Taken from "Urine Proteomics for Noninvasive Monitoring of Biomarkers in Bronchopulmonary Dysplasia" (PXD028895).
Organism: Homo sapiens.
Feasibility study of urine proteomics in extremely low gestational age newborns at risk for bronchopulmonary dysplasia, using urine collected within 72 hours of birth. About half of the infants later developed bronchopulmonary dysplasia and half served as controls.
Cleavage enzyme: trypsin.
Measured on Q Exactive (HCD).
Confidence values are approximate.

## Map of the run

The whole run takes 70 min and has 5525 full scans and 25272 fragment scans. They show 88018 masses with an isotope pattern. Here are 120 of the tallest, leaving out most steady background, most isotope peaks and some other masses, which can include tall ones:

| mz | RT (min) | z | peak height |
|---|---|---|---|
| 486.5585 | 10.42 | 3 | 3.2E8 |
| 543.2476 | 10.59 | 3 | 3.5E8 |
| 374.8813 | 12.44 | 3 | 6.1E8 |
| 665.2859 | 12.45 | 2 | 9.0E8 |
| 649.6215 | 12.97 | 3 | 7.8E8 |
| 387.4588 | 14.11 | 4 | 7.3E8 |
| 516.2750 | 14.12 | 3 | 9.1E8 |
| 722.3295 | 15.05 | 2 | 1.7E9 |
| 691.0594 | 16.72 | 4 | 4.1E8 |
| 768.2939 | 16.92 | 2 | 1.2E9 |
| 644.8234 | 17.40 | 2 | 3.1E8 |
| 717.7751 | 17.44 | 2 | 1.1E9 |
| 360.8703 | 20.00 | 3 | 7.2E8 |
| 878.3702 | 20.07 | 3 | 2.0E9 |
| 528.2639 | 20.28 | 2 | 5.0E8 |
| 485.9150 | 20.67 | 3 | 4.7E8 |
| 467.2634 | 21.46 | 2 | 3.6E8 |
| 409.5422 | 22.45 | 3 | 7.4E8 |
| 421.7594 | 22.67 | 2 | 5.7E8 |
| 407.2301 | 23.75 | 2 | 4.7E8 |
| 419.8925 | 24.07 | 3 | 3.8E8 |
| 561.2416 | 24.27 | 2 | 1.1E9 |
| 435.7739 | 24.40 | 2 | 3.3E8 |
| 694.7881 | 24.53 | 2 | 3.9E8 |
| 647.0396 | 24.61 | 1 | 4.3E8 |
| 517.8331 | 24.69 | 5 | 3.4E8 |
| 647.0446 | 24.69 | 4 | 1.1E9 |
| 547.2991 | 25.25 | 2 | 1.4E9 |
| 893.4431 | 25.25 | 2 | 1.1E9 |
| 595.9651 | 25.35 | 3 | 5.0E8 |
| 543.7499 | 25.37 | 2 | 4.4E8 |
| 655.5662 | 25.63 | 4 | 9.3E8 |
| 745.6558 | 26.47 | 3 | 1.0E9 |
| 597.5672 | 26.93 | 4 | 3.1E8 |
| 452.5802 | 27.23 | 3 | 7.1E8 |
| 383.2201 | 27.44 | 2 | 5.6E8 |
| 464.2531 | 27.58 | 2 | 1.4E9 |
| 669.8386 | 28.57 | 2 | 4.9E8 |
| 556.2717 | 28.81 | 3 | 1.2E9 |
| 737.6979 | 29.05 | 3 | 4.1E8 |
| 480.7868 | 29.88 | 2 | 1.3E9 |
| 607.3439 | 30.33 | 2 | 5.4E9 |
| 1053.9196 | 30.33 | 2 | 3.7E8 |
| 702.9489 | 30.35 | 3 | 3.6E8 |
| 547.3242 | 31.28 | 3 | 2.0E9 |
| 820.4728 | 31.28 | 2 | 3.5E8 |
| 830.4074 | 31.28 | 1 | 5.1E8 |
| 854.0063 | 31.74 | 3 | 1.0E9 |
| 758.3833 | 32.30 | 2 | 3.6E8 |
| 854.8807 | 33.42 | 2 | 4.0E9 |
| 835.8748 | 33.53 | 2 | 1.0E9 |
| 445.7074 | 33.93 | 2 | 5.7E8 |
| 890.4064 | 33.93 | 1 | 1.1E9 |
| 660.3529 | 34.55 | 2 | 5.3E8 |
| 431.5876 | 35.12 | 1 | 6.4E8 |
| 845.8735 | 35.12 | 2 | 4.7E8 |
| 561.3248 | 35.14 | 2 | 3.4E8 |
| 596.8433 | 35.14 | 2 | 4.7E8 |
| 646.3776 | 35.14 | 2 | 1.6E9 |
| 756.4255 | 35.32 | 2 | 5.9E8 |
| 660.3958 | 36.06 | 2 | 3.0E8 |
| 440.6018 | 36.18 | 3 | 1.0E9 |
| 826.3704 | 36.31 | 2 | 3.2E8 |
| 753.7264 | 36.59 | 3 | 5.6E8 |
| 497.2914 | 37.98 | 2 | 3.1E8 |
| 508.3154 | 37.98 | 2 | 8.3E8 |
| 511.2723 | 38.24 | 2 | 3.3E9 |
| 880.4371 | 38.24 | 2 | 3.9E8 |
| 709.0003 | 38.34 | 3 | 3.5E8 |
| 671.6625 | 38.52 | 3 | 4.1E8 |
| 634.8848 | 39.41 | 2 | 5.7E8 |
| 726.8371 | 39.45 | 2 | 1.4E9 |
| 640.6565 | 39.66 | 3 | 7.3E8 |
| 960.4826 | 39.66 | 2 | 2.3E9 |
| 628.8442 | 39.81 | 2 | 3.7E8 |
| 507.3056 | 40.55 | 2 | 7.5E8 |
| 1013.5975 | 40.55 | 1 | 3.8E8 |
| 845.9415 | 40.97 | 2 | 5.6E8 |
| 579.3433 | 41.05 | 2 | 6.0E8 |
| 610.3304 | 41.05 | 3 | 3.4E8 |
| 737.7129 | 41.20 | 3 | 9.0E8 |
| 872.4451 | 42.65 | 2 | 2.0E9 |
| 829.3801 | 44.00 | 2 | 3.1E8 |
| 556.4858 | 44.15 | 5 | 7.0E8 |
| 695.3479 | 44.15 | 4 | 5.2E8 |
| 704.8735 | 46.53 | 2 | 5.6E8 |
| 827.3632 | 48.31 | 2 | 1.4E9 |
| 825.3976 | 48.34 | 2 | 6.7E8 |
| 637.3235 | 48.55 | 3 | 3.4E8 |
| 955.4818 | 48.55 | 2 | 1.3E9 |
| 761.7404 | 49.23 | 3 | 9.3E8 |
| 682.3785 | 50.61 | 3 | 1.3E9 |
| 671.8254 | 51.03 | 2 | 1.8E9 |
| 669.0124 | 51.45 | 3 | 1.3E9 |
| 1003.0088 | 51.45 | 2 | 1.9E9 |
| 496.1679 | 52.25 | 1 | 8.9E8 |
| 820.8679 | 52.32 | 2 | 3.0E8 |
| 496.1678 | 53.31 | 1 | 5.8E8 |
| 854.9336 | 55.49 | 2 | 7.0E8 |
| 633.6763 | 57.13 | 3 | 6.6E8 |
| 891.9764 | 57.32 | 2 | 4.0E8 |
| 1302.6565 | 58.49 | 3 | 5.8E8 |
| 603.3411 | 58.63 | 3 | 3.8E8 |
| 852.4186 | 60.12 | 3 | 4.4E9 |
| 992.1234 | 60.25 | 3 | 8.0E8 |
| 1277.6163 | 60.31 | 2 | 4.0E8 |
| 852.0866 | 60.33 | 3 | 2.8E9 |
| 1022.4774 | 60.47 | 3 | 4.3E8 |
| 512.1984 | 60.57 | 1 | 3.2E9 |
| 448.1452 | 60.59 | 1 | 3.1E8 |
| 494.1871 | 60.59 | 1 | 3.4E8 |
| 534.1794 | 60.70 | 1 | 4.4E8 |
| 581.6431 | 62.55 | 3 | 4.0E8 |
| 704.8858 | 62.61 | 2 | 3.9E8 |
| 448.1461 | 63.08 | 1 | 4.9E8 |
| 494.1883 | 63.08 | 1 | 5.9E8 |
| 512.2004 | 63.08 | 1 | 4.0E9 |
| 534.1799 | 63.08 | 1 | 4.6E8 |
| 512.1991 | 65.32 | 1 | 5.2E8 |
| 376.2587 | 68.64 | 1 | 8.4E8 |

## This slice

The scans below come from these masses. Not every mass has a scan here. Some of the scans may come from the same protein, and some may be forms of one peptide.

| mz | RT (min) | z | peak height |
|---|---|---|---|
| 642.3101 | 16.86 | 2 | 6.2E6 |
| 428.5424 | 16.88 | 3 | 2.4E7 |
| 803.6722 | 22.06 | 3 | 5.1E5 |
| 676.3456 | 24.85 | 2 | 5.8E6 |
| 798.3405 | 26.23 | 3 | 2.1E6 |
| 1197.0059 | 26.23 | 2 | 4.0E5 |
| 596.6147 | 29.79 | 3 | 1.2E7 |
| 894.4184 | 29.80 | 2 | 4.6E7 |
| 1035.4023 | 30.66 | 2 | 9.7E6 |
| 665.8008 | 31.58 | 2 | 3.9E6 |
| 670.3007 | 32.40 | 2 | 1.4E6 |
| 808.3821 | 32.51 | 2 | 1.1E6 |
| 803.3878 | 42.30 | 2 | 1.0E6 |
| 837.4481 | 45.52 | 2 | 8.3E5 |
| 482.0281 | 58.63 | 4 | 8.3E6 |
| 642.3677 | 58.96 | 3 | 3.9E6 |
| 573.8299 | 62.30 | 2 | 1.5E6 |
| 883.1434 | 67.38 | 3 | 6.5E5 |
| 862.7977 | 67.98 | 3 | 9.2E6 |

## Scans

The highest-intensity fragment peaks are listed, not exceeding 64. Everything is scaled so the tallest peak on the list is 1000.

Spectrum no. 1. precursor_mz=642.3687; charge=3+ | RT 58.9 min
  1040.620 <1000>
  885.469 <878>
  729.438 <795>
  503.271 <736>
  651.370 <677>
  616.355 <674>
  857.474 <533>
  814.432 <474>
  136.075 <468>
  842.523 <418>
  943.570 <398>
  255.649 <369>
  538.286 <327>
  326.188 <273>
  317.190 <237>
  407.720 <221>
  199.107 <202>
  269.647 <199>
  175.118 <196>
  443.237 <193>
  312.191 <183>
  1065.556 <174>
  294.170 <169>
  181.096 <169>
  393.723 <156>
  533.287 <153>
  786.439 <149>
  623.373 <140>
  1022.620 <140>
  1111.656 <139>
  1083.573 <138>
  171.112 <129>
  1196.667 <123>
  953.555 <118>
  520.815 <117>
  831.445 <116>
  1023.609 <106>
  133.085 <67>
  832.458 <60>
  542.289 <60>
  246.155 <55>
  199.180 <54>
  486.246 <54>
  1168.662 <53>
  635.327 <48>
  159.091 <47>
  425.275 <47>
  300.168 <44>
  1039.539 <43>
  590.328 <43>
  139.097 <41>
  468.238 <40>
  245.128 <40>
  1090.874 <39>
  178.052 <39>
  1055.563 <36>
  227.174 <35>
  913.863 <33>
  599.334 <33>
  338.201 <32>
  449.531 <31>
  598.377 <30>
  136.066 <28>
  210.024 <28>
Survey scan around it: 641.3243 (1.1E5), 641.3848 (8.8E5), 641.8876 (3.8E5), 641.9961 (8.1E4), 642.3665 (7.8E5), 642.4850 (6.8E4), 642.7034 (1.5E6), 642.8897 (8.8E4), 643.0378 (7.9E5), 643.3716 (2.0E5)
Fragment matches:
m/z 1040.62: y9
m/z 885.47: b7
m/z 729.44: y6
m/z 503.27: y4
m/z 651.37: b5
m/z 616.36: y5
m/z 857.47: a7
m/z 814.43: b6
m/z 136.08: imm. Y
m/z 842.52: y7
m/z 943.57: y8
m/z 538.29: b4
m/z 326.19: b5(2+)
m/z 317.19: y3
m/z 407.72: b6(2+)
m/z 199.11: int(PT)
m/z 269.65: b4(2+)
m/z 175.12: y1
m/z 443.24: b7(2+)
m/z 312.19: int(PTI)
m/z 1065.56: b9-H2O
m/z 294.17: b2
m/z 181.10: int(PT-H2O)
m/z 533.29: b9-H2O(2+)
m/z 786.44: a6
m/z 623.37: a5
m/z 1022.62: y9-H2O
m/z 1111.66: y10
m/z 1083.57: b9
m/z 171.11: int(PT-CO)
m/z 520.82: y9(2+)
m/z 542.29: b9(2+)
m/z 246.16: y2
m/z 199.18: int(IL-CO)
m/z 486.25: y4-NH3
m/z 159.09: imm. W
m/z 425.28: int(PTIL)
m/z 300.17: y3-NH3
m/z 590.33: y15(3+)
m/z 245.13: int(PF)
m/z 227.17: int(IL)
Putative peptide: RHPFLYAPTILLWAAR 0.99

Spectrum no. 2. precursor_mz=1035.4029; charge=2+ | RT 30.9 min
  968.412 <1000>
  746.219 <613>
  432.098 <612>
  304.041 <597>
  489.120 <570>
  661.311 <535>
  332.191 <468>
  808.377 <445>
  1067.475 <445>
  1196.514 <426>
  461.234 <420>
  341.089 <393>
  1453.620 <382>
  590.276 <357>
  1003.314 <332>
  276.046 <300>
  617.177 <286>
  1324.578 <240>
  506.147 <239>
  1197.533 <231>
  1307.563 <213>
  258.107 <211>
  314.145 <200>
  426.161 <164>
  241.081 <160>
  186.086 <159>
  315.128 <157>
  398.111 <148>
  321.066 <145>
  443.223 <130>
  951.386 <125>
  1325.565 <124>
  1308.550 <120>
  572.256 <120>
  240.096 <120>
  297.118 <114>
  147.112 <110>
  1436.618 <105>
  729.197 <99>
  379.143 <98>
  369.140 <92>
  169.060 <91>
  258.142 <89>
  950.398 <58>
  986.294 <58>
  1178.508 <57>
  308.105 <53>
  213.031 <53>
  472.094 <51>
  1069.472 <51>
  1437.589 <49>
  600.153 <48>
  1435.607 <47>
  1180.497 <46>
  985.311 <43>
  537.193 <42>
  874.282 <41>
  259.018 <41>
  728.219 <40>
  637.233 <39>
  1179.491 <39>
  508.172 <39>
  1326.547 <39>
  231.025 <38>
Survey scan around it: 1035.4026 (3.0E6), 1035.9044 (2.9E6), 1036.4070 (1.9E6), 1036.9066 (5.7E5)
Fragment matches:
m/z 968.41: y8
m/z 746.22: b6
m/z 432.10: b3
m/z 489.12: b4
m/z 661.31: y6
m/z 332.19: y3
m/z 808.38: y7
m/z 1067.48: y9
m/z 1196.51: y10
m/z 461.23: y4
m/z 1453.62: y12
m/z 590.28: y5
m/z 1003.31: b8
m/z 617.18: b5
m/z 1324.58: y11
m/z 1307.56: y11-NH3
m/z 258.11: int(QE)
m/z 426.16: int(Q(-17.03)GQE)
m/z 186.09: int(GQ)
m/z 315.13: int(GQE)
m/z 321.07: b2
m/z 443.22: y4-H2O
m/z 951.39: y8-NH3
m/z 240.10: int(QE-H2O)
m/z 297.12: int(Q(-17.03)GQ)
m/z 147.11: y1
m/z 729.20: b6-NH3
m/z 379.14: int(C(+57.02)FA)
m/z 169.06: int(Q(-17.03)G)
m/z 258.14: y2-NH3
m/z 950.40: y8-H2O
m/z 986.29: b8-NH3
m/z 1178.51: y10-H2O
m/z 308.11: int(C(+57.02)F)
m/z 472.09: b4-NH3
m/z 600.15: b5-NH3
m/z 1435.61: y12-H2O
m/z 1180.50: y10-NH3 M+1
m/z 985.31: b8-H2O
m/z 874.28: b7
m/z 1179.49: y10-NH3
Putative peptide: C(+57.02)C(+57.02)Q(-17.03)GQEQEVC(+57.02)FAEEGQK 0.70; alternatively anything else 0.30

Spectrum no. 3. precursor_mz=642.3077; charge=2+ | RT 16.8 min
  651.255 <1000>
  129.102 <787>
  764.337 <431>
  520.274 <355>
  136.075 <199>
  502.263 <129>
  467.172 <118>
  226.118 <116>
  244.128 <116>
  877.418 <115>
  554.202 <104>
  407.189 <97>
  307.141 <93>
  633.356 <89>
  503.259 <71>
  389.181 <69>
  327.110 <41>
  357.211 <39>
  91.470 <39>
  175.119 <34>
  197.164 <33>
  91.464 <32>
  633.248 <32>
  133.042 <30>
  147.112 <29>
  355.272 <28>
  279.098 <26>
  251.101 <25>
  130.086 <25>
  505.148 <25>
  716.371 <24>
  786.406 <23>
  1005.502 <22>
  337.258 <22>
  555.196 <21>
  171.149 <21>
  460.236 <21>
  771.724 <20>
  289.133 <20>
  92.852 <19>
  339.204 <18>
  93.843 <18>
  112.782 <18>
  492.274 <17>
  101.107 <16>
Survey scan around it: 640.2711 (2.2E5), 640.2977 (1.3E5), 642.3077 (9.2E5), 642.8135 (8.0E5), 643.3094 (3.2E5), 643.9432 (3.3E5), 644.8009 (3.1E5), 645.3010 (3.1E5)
Fragment matches:
m/z 651.26: y5
m/z 129.10: y1-H2O
m/z 764.34: y6
m/z 520.27: b4
m/z 136.08: imm. Y
m/z 502.26: b4-H2O
m/z 467.17: y3
m/z 244.13: int(DK)
m/z 877.42: y7
m/z 554.20: y4
m/z 407.19: b3
m/z 307.14: y2
m/z 633.36: b5
m/z 503.26: y8(2+)
m/z 389.18: b3-H2O
m/z 357.21: int(DKI)
m/z 633.25: y5-H2O
m/z 133.04: imm. C(cam)
m/z 147.11: y1
m/z 279.10: b2
m/z 251.10: a2
m/z 130.09: y1-NH3
m/z 505.15: int(PSC(+57.02)C(+57.02))
m/z 1005.50: y8
m/z 289.13: y2-H2O
m/z 101.11: imm. K
Putative peptide: YDKIIPSC(+57.02)C(+57.02)K 0.99

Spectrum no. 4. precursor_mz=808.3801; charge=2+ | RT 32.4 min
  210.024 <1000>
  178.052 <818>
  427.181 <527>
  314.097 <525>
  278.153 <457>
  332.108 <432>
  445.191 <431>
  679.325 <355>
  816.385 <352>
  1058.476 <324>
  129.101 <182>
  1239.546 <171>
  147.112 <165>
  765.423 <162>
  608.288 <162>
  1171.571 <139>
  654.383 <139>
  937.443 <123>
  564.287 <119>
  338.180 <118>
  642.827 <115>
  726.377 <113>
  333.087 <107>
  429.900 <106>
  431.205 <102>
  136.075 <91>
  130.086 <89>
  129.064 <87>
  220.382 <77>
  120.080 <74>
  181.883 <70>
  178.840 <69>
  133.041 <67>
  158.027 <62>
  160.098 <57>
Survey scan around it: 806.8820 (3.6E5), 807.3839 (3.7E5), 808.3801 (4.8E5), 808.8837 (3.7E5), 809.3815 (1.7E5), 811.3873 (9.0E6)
Fragment matches:
m/z 427.18: b4-H2O
m/z 314.10: b3-H2O
m/z 278.15: y2
m/z 332.11: b3
m/z 445.19: b4
m/z 679.33: y6
m/z 816.39: y7
m/z 1058.48: y9
m/z 129.10: y1-H2O
m/z 1239.55: b11
m/z 147.11: y1
m/z 608.29: y5
m/z 1171.57: y10
m/z 937.44: b8
m/z 642.83: y11(2+)
m/z 130.09: y1-NH3
m/z 133.04: imm. C(cam)
Putative peptide: (+27.99)-ESSLLNQHAC(+57.02)AVMK 0.85; alternatively anything else 0.15

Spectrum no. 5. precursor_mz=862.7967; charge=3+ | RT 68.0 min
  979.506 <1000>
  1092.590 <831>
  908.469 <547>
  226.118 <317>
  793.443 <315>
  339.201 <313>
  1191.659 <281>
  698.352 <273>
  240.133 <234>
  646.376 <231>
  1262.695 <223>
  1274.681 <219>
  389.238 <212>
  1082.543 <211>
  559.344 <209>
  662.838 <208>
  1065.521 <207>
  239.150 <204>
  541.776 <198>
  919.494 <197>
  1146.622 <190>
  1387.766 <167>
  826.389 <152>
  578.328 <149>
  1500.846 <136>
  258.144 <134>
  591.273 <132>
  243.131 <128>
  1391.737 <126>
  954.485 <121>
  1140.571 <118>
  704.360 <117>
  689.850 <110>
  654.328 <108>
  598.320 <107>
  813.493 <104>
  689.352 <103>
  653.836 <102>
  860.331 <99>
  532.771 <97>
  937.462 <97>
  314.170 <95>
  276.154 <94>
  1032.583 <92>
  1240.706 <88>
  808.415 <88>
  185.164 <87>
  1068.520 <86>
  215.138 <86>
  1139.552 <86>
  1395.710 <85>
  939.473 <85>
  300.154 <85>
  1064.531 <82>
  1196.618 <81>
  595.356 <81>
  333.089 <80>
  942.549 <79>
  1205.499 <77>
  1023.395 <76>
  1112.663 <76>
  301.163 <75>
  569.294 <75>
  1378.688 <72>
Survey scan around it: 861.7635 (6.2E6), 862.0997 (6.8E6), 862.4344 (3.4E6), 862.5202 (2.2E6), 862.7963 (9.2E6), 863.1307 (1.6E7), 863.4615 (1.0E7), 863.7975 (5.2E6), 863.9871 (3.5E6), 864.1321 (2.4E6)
Fragment matches:
m/z 979.51: y9
m/z 1092.59: y10
m/z 908.47: y8
m/z 226.12: int(PQ)
m/z 793.44: y7
m/z 339.20: int(PQI)
m/z 1191.66: y11
m/z 698.35: b12(2+)
m/z 240.13: b2-NH3
m/z 646.38: y6
m/z 1262.70: y12
m/z 389.24: y3
m/z 1082.54: b9
m/z 559.34: y5
m/z 662.84: b11(2+)
m/z 1065.52: b9-NH3
m/z 239.15: b2-H2O
m/z 541.78: b9(2+)
m/z 578.33: b5-NH3
m/z 258.14: y2-H2O
m/z 243.13: int(LE)
m/z 1391.74: y13
m/z 954.49: b8
m/z 689.85: b12-NH3(2+)
m/z 654.33: b11-NH3(2+)
m/z 598.32: b10(2+)
m/z 689.35: b12-H2O(2+)
m/z 653.84: b11-H2O(2+)
m/z 532.77: b9-H2O(2+)
m/z 937.46: b8-NH3
m/z 314.17: int(LEA)
m/z 276.15: y2
m/z 808.42: b7-NH3
m/z 215.14: int(IT)
m/z 1395.71: b12
m/z 300.15: int(EAV)
m/z 1064.53: b9-H2O
m/z 595.36: b5
m/z 569.29: int(PQITE)
m/z 1378.69: b12-NH3
Putative peptide: QKPQITEEQLEAVIADFSGLLEK 0.99

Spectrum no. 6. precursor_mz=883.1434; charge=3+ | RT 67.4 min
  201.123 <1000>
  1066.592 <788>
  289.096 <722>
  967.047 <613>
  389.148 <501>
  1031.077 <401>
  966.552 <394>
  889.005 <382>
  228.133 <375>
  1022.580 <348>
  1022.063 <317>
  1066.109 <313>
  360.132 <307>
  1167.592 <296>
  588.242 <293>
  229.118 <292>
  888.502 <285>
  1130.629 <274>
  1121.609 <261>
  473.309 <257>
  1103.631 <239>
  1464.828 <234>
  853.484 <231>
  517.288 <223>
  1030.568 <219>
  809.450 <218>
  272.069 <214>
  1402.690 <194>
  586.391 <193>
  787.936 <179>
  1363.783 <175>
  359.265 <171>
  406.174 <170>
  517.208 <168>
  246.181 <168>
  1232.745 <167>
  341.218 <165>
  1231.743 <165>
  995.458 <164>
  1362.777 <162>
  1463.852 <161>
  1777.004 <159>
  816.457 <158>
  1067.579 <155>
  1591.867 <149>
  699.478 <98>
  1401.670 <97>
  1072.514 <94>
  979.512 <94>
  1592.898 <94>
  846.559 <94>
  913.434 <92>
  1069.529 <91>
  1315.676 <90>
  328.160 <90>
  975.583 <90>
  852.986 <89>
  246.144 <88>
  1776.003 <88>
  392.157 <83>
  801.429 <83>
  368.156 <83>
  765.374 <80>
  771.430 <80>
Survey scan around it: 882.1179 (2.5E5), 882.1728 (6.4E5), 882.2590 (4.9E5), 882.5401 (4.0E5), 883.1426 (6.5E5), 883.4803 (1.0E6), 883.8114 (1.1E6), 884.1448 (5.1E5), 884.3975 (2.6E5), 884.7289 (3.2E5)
Fragment matches:
m/z 201.12: a2
m/z 289.10: int(C(+57.02)Q)
m/z 967.05: y17(2+) M+1
m/z 389.15: b3
m/z 1031.08: y18(2+) M+1
m/z 966.55: y17(2+)
m/z 889.01: y15(2+) M+1
m/z 228.13: int(IN)
m/z 1022.06: y18-NH3(2+)
m/z 1066.11: y19(2+)
m/z 360.13: int(C(+57.02)QA)
m/z 588.24: b5
m/z 229.12: b2
m/z 888.50: y15(2+)
m/z 1121.61: y20-NH3(2+)
m/z 473.31: y4
m/z 1103.63: y9
m/z 1030.57: y18(2+)
m/z 586.39: y5
m/z 787.94: y13-NH3(2+)
m/z 1363.78: y11 M+1
m/z 359.27: y3
m/z 517.21: b4
m/z 246.18: y2
m/z 1232.75: y10 M+1
m/z 341.22: int(LIN)
m/z 1231.74: y10
m/z 1362.78: y11
m/z 1463.85: y12
m/z 1777.00: y15 M+1
m/z 1591.87: y13
m/z 699.48: y6
m/z 846.56: y7
m/z 328.16: int(QAQ)
m/z 975.58: y8
m/z 852.99: y14(2+)
m/z 1776.00: y15
Putative peptide: DLC(+57.02)QAQGVALQTMKQEFLINLVK 0.90

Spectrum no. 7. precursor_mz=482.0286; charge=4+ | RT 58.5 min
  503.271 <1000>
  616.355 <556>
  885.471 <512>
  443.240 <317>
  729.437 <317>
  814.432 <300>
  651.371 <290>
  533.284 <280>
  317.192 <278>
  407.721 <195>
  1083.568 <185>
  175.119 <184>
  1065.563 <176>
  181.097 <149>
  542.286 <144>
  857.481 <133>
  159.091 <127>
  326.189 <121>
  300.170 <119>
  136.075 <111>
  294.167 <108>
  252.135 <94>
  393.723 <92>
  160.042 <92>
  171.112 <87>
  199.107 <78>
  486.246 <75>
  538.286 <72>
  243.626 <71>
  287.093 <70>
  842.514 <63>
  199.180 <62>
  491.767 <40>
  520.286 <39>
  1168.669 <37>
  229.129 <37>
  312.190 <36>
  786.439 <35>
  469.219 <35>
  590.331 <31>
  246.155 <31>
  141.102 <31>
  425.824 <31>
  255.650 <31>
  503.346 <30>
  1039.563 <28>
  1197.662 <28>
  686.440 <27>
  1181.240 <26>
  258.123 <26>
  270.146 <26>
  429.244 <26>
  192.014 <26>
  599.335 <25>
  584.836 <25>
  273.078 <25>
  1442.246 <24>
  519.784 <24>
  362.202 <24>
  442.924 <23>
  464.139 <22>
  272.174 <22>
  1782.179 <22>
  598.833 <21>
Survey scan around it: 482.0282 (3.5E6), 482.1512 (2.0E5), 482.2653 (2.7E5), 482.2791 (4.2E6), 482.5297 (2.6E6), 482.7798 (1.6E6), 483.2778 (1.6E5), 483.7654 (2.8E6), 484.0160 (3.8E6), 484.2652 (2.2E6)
Same neutral mass as scan 1, in a different charge state and at about the same time. Shared peaks include scan 1's y1, y2, y3, y4, y5, y6, y7 and y15(3+).
Fragment matches:
m/z 503.27: y4
m/z 616.36: y5
m/z 885.47: b7
m/z 443.24: b7(2+)
m/z 729.44: y6
m/z 814.43: b6
m/z 651.37: b5
m/z 533.28: b9-H2O(2+)
m/z 317.19: y3
m/z 407.72: b6(2+)
m/z 1083.57: b9
m/z 175.12: y1
m/z 1065.56: b9-H2O
m/z 181.10: int(PT-H2O)
m/z 542.29: b9(2+)
m/z 857.48: a7
m/z 159.09: imm. W
m/z 326.19: b5(2+)
m/z 300.17: y3-NH3
m/z 136.08: imm. Y
m/z 294.17: b2
m/z 252.14: int(APT-H2O)
m/z 171.11: int(PT-CO)
m/z 199.11: int(PT)
m/z 486.25: y4-NH3
m/z 538.29: b4
m/z 243.63: y4-NH3(2+)
m/z 842.51: y7
m/z 491.77: b8(2+)
m/z 229.13: y2-NH3
m/z 312.19: int(PTI)
m/z 786.44: a6
m/z 590.33: y15(3+)
m/z 246.16: y2
m/z 258.12: int(WA)
m/z 270.15: int(APT)
m/z 599.34: y5-NH3
m/z 598.83: b10(2+)
Putative peptide: RHPFLYAPTILLWAAR 0.99

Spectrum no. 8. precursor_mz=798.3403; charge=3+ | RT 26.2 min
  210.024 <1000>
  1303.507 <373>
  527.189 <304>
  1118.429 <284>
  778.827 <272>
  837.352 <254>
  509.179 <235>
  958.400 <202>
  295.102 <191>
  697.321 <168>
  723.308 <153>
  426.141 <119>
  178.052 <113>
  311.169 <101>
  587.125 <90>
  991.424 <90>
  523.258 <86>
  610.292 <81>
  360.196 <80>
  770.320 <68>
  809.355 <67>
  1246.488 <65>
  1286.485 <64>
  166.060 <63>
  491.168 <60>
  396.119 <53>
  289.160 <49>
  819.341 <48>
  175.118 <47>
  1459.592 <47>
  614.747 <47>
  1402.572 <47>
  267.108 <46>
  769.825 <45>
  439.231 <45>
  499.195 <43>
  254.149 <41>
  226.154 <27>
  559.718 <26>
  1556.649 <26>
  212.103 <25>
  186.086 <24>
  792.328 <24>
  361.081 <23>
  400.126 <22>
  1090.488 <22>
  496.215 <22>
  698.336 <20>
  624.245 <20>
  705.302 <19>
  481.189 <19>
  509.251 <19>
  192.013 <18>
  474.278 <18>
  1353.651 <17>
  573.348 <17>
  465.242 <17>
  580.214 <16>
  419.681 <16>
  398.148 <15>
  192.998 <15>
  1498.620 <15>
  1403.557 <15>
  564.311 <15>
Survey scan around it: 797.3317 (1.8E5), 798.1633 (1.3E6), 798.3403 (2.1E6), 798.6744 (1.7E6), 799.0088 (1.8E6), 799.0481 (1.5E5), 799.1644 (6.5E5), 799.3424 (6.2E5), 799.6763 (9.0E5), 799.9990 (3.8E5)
Fragment matches:
m/z 1303.51: y11
m/z 527.19: b4
m/z 1118.43: y9
m/z 778.83: y14(2+)
m/z 837.35: b7
m/z 509.18: b4-H2O
m/z 958.40: y8
m/z 295.10: b2
m/z 697.32: y6
m/z 723.31: b6
m/z 426.14: b3
m/z 311.17: int(PVN)
m/z 991.42: b9
m/z 523.26: y4
m/z 610.29: y5
m/z 360.20: y3
m/z 770.32: y14-NH3(2+)
m/z 809.36: a7
m/z 1246.49: y10
m/z 1286.49: y11-NH3
m/z 166.06: b1
m/z 289.16: y2
m/z 819.34: b7-H2O
m/z 175.12: y1
m/z 1459.59: y13
m/z 614.75: y10-H2O(2+)
m/z 1402.57: y12
m/z 267.11: a2
m/z 769.83: y14-H2O(2+)
m/z 499.20: a4
m/z 254.15: int(PGV)
m/z 559.72: y9(2+)
m/z 1556.65: y14
m/z 212.10: int(NP)
m/z 186.09: int(GQ)
m/z 792.33: prec-H2O(3+)
m/z 1090.49: b10
m/z 496.22: b9(2+)
m/z 624.25: b5
m/z 705.30: b6-H2O
m/z 465.24: int(PVNPG)
m/z 398.15: a3
m/z 564.31: int(PVNPGV)
Putative peptide: (+27.99)-HEMTPVNPGVGQC(+57.02)C(+57.02)TSSYANR 0.85; alternatively anything else 0.15

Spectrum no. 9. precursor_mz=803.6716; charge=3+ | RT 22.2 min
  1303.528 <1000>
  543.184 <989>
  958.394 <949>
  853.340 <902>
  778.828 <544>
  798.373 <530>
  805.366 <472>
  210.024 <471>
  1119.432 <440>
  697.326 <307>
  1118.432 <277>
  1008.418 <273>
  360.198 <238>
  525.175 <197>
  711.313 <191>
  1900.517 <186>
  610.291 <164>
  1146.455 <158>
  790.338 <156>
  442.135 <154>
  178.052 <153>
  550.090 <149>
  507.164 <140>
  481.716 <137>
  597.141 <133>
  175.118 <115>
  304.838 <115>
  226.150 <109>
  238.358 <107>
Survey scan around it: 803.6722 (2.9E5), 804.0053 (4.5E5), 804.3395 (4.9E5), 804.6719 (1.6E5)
Against scan 8, this peptide measures about 15.99 Da heavier. Shared peaks include that scan's y1, y3, y5, y6, y8, y9, y11 and y14(2+). Shifted by that mass: that scan's b3 to 442.14, b4 to 543.18, b7 to 853.34.
Fragment matches:
m/z 1303.53: y11
m/z 543.18: b4
m/z 958.39: y8
m/z 853.34: b7
m/z 778.83: y14(2+)
m/z 798.37: y7
m/z 697.33: y6
m/z 1118.43: y9
m/z 360.20: y3
m/z 525.18: b4-H2O
m/z 610.29: y5
m/z 442.14: b3
m/z 175.12: y1
Putative peptide: (+27.99)-HEM(+15.99)TPVNPGVGQC(+57.02)C(+57.02)TSSYANR 0.85; alternatively anything else 0.15

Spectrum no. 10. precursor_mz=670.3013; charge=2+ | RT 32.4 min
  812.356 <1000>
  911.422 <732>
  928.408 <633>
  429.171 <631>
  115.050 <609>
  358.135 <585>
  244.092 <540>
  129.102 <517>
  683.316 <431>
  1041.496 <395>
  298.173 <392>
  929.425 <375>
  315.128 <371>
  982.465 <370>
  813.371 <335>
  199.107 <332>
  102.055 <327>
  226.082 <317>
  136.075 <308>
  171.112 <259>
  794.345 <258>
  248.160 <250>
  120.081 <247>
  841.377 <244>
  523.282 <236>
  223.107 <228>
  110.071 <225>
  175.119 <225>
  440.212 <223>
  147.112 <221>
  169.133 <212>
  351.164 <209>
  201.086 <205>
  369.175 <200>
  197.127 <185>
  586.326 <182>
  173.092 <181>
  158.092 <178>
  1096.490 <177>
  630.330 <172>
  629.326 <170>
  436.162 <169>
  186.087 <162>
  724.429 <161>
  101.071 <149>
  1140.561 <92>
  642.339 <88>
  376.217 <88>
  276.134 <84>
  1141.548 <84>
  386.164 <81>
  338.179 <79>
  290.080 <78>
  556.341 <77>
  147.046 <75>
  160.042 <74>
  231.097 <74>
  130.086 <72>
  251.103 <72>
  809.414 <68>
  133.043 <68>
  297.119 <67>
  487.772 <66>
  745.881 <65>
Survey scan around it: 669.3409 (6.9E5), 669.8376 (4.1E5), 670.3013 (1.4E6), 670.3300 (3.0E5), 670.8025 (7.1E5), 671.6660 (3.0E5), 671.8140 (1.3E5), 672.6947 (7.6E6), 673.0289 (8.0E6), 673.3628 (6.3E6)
Fragment matches:
m/z 812.36: y6
m/z 911.42: y7
m/z 429.17: b4
m/z 115.05: b1
m/z 358.14: b3
m/z 244.09: b2
m/z 129.10: y1-H2O
m/z 683.32: y5
m/z 315.13: int(ENA)
m/z 982.47: y8
m/z 102.06: imm. E
m/z 226.08: b2-H2O
m/z 171.11: int(AV)
m/z 794.35: y6-H2O
m/z 248.16: y2
m/z 120.08: imm. F
m/z 523.28: y4
m/z 147.11: y1
m/z 158.09: int(NA-CO)
m/z 436.16: int(C(+57.02)FQ)
m/z 186.09: int(NA)
m/z 101.07: imm. Q
m/z 376.22: y3
m/z 276.13: int(FQ)
m/z 290.08: int(EC(+57.02))
m/z 130.09: y1-NH3
m/z 133.04: imm. C(cam)
m/z 297.12: int(ENA-H2O)
Putative peptide: (+43.01)-AENAVEC(+57.02)FQTK 0.90

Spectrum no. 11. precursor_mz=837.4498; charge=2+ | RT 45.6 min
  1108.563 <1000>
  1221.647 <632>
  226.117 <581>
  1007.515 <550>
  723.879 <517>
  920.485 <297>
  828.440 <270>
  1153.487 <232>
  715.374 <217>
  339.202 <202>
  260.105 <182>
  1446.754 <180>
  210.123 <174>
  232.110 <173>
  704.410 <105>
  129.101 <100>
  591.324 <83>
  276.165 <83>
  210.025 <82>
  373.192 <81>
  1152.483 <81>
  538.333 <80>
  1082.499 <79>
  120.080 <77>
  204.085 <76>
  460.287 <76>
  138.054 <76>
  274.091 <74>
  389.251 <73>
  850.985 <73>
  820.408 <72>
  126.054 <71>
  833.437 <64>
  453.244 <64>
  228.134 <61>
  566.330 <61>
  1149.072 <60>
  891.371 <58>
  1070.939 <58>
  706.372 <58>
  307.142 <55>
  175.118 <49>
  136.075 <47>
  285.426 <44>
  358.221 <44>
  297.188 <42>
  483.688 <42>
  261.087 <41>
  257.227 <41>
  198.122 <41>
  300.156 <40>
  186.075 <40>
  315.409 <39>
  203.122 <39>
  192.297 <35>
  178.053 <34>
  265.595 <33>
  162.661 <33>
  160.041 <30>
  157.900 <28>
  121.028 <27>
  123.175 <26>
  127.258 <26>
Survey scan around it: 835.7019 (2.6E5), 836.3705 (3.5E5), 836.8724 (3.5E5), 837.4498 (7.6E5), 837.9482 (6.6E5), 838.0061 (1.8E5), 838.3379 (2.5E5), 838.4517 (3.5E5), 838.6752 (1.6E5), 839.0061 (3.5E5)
Fragment matches:
m/z 1108.56: y10
m/z 1221.65: y11
m/z 226.12: int(PQ)
m/z 1007.52: y9
m/z 723.88: y13(2+)
m/z 920.49: y8
m/z 828.44: prec-H2O(2+)
m/z 715.37: y13-NH3(2+)
m/z 339.20: int(PQL)
m/z 1446.75: y13
m/z 210.12: b2-H2O
m/z 704.41: y6
m/z 129.10: a1
m/z 591.32: y5
m/z 276.17: y2
m/z 538.33: a5
m/z 460.29: y4
m/z 389.25: y3
m/z 453.24: b4
m/z 228.13: b2
m/z 566.33: b5
m/z 175.12: y1
m/z 297.19: a3
m/z 198.12: int(PQ-CO)
Putative peptide: (+27.99)-KAPQLTSSELMAITR 0.50; alternatively K(+27.99)APQLTSSELMAITR 0.25; alternatively anything else 0.25

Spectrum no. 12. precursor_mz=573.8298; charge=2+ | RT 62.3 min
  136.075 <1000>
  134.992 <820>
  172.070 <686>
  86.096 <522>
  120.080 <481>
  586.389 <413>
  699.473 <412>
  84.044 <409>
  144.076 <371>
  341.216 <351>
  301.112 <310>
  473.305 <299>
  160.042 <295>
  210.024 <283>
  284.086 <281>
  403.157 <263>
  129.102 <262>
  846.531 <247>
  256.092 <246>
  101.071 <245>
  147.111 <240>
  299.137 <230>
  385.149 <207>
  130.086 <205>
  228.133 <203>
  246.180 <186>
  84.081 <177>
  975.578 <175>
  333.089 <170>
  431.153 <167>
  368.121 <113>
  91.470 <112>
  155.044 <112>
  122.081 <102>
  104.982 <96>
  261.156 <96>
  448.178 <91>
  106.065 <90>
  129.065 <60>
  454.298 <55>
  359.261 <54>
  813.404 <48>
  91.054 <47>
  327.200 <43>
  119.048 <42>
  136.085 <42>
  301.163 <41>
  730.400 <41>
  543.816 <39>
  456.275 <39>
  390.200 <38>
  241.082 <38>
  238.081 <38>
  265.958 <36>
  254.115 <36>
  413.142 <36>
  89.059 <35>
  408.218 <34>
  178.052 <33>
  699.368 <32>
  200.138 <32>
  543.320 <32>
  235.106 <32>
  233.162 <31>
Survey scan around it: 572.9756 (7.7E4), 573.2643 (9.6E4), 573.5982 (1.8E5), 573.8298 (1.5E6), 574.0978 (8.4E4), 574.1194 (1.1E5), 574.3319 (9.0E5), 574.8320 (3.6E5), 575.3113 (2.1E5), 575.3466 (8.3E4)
Against scan 6, the neutral mass is about 1500.76 Da lighter. The peaks in common include that scan's y2, y3, y4, y5, y6 and y8.
Fragment matches:
m/z 172.07: b1
m/z 86.10: imm. L/I
m/z 120.08: imm. F
m/z 586.39: y5
m/z 699.47: y6
m/z 84.04: imm. E-H2O
m/z 144.08: a1
m/z 341.22: int(LIN)
m/z 301.11: b2
m/z 473.31: y4
m/z 284.09: b2-NH3
m/z 129.10: y1-H2O
m/z 846.53: y7
m/z 101.07: imm. Q
m/z 147.11: y1
m/z 130.09: y1-NH3
m/z 228.13: int(IN)
m/z 246.18: y2
m/z 84.08: imm. K-NH3
m/z 975.58: y8
m/z 431.15: b3-NH3
m/z 261.16: int(FL)
m/z 448.18: b3
m/z 454.30: int(LINL)
m/z 359.26: y3
m/z 327.20: int(NLV)
m/z 456.28: y4-NH3
m/z 390.20: int(EFL)
m/z 200.14: int(IN-CO)
m/z 233.16: int(FL-CO)
Putative peptide: (+43.01)-QEFLINLVK 0.85; alternatively anything else 0.15

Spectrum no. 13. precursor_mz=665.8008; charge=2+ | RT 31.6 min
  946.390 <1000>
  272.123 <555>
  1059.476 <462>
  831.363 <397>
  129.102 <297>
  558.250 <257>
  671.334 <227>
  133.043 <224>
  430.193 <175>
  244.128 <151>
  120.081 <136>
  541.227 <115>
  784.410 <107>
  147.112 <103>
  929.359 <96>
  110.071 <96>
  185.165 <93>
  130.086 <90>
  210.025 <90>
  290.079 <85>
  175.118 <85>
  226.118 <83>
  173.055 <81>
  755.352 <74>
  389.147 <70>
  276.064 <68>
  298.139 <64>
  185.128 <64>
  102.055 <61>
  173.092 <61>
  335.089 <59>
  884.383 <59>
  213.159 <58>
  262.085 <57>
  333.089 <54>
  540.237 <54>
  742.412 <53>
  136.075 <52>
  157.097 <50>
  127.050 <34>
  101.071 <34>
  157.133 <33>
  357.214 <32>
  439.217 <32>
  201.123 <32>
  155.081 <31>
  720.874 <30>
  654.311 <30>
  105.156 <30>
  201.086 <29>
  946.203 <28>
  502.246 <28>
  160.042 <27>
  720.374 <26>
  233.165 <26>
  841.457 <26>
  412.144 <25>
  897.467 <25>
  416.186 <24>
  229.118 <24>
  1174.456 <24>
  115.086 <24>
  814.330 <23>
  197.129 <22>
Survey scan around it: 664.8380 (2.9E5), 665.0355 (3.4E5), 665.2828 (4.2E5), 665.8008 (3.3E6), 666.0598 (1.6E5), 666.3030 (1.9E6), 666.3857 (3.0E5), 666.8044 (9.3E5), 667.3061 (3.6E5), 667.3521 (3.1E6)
Fragment matches:
m/z 946.39: y8
m/z 272.12: b3
m/z 1059.48: y9
m/z 831.36: y7
m/z 129.10: y1-H2O
m/z 558.25: y5
m/z 671.33: y6
m/z 133.04: imm. C(cam)
m/z 430.19: y4
m/z 244.13: a3
m/z 541.23: y5-NH3
m/z 147.11: y1
m/z 929.36: y8-NH3
m/z 185.17: int(VL-CO)
m/z 130.09: y1-NH3
m/z 173.06: b2
m/z 389.15: int(LDC(+57.02))
m/z 276.06: int(DC(+57.02))
m/z 102.06: imm. E
m/z 884.38: b8-NH3
m/z 213.16: int(VL)
m/z 540.24: y5-H2O
m/z 101.07: imm. Q
m/z 201.12: int(LD-CO)
m/z 654.31: y6-NH3
m/z 412.14: int(QD(-18.01)GE)
m/z 416.19: y7(2+)
m/z 229.12: int(LD)
m/z 814.33: y7-NH3
Putative peptide: GDVLDC(+57.02)LQD(-18.01)GEK 0.65; alternatively GDVLDC(+57.02)LQDGE(-18.01)K 0.25; alternatively anything else 0.10

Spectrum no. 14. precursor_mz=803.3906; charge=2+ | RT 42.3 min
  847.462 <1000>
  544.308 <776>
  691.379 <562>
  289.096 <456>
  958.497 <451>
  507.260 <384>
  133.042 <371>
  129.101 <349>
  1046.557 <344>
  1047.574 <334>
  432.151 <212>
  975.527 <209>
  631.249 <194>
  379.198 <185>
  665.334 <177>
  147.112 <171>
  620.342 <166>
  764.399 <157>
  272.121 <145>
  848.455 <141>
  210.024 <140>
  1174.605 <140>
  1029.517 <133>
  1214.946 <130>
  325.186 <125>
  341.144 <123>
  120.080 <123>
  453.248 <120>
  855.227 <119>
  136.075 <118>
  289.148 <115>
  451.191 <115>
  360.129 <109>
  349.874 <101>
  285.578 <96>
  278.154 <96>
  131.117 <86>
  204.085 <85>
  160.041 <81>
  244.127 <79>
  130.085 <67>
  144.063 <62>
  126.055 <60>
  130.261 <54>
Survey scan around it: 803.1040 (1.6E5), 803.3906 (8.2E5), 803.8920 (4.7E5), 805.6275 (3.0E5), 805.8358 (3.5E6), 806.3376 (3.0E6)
Fragment matches:
m/z 847.46: y8
m/z 691.38: y6
m/z 289.10: int(C(+57.02)Q)
m/z 958.50: y9-NH3
m/z 507.26: y4
m/z 133.04: imm. C(cam)
m/z 129.10: y1-H2O
m/z 1046.56: y10
m/z 432.15: b3
m/z 975.53: y9
m/z 631.25: b5
m/z 379.20: y3
m/z 147.11: y1
m/z 620.34: y5
m/z 272.12: b2
m/z 1174.61: y11
m/z 1029.52: y10-NH3
m/z 360.13: int(C(+57.02)QA)
m/z 278.15: y2
m/z 244.13: a2
m/z 130.09: y1-NH3
Putative peptide: (+43.01)-DLC(+57.02)QAQGVALQTMK 0.80; alternatively anything else 0.20

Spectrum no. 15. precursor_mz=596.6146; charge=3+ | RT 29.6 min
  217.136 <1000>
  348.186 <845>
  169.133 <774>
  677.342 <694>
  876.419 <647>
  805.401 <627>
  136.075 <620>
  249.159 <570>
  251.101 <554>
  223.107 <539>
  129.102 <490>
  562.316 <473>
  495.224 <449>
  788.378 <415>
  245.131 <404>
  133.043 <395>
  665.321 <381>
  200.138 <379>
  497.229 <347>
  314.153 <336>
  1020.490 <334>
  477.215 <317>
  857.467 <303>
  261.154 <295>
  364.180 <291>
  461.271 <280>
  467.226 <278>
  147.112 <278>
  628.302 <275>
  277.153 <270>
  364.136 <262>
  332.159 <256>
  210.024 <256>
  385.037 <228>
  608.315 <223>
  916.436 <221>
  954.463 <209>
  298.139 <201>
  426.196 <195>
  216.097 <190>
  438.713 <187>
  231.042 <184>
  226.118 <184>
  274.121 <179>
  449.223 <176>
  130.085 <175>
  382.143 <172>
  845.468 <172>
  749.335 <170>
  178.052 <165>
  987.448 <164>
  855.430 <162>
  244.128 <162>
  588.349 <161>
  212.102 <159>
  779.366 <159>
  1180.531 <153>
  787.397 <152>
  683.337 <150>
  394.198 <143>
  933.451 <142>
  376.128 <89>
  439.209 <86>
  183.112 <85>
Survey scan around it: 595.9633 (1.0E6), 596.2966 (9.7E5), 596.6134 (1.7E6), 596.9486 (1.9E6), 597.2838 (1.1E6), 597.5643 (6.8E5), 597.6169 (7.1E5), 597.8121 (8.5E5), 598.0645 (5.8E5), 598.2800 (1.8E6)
Fragment matches:
m/z 217.14: a2
m/z 348.19: y3
m/z 677.34: y6
m/z 805.40: y7
m/z 136.08: imm. Y
m/z 249.16: int(YI-CO)
m/z 251.10: int(SY)
m/z 223.11: int(SY-CO)
m/z 129.10: y1-H2O
m/z 562.32: y5
m/z 495.22: b4
m/z 788.38: y7-NH3
m/z 245.13: b2
m/z 133.04: imm. C(cam)
m/z 314.15: b3-H2O
m/z 1020.49: y9
m/z 477.22: b4-H2O
m/z 261.15: y2
m/z 461.27: y4
m/z 467.23: a4
m/z 147.11: y1
m/z 277.15: int(YI)
m/z 332.16: b3
m/z 608.32: b5
m/z 916.44: y8-NH3
m/z 216.10: int(SQ)
m/z 274.12: int(IC(+57.02))
m/z 130.09: y1-NH3
m/z 382.14: int(MSY)
m/z 244.13: y2-NH3
m/z 1180.53: y10
m/z 787.40: y7-H2O
m/z 394.20: y7-H2O(2+)
m/z 933.45: y8
m/z 376.13: int(C(+57.02)SQ)
Putative peptide: IMSYIC(+57.02)SQQDTLSNK 0.99

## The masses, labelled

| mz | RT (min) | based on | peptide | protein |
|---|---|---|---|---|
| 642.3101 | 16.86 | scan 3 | YDKIIPSC(+57.02)C(+57.02)K | AFP |
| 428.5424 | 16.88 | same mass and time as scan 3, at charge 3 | YDKIIPSC(+57.02)C(+57.02)K | AFP |
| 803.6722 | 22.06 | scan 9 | (+27.99)-HEM(+15.99)TPVNPGVGQC(+57.02)C(+57.02)TSSYANR | AFP |
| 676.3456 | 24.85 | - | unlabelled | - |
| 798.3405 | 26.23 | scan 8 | (+27.99)-HEMTPVNPGVGQC(+57.02)C(+57.02)TSSYANR | AFP |
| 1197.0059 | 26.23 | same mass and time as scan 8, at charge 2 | (+27.99)-HEMTPVNPGVGQC(+57.02)C(+57.02)TSSYANR | AFP |
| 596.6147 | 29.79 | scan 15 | IMSYIC(+57.02)SQQDTLSNK | AFP |
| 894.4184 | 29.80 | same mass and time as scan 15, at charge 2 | IMSYIC(+57.02)SQQDTLSNK | AFP |
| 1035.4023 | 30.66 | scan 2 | C(+57.02)C(+57.02)Q(-17.03)GQEQEVC(+57.02)FAEEGQK (uncertain) | AFP, if the peptide is right |
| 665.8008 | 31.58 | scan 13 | GDVLDC(+57.02)LQD(-18.01)GEK (site uncertain) | AFP |
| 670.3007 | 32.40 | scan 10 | (+43.01)-AENAVEC(+57.02)FQTK | AFP |
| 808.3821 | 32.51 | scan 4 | (+27.99)-ESSLLNQHAC(+57.02)AVMK | AFP |
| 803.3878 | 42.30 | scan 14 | (+43.01)-DLC(+57.02)QAQGVALQTMK (uncertain) | AFP, if the peptide is right |
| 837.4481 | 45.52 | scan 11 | (+27.99)-KAPQLTSSELMAITR (only a guess) | AFP, if the peptide is right |
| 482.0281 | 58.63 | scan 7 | RHPFLYAPTILLWAAR | AFP |
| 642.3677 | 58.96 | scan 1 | RHPFLYAPTILLWAAR | AFP |
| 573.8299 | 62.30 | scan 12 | (+43.01)-QEFLINLVK | AFP |
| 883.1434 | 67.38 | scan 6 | DLC(+57.02)QAQGVALQTMKQEFLINLVK | AFP |
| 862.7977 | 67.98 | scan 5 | QKPQITEEQLEAVIADFSGLLEK | AFP |

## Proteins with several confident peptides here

- Scans 1, 3, 4, 5, 6, 7, 8, 9, 10, 12, 13 and 15: 10 peptides of Alpha-fetoprotein (AFP, P02771). These scans cover residues 169-205, 215-228, 272-298, 488-508 and 536-581 of its 609 residues. Scans 2, 11 and 14 may belong here too.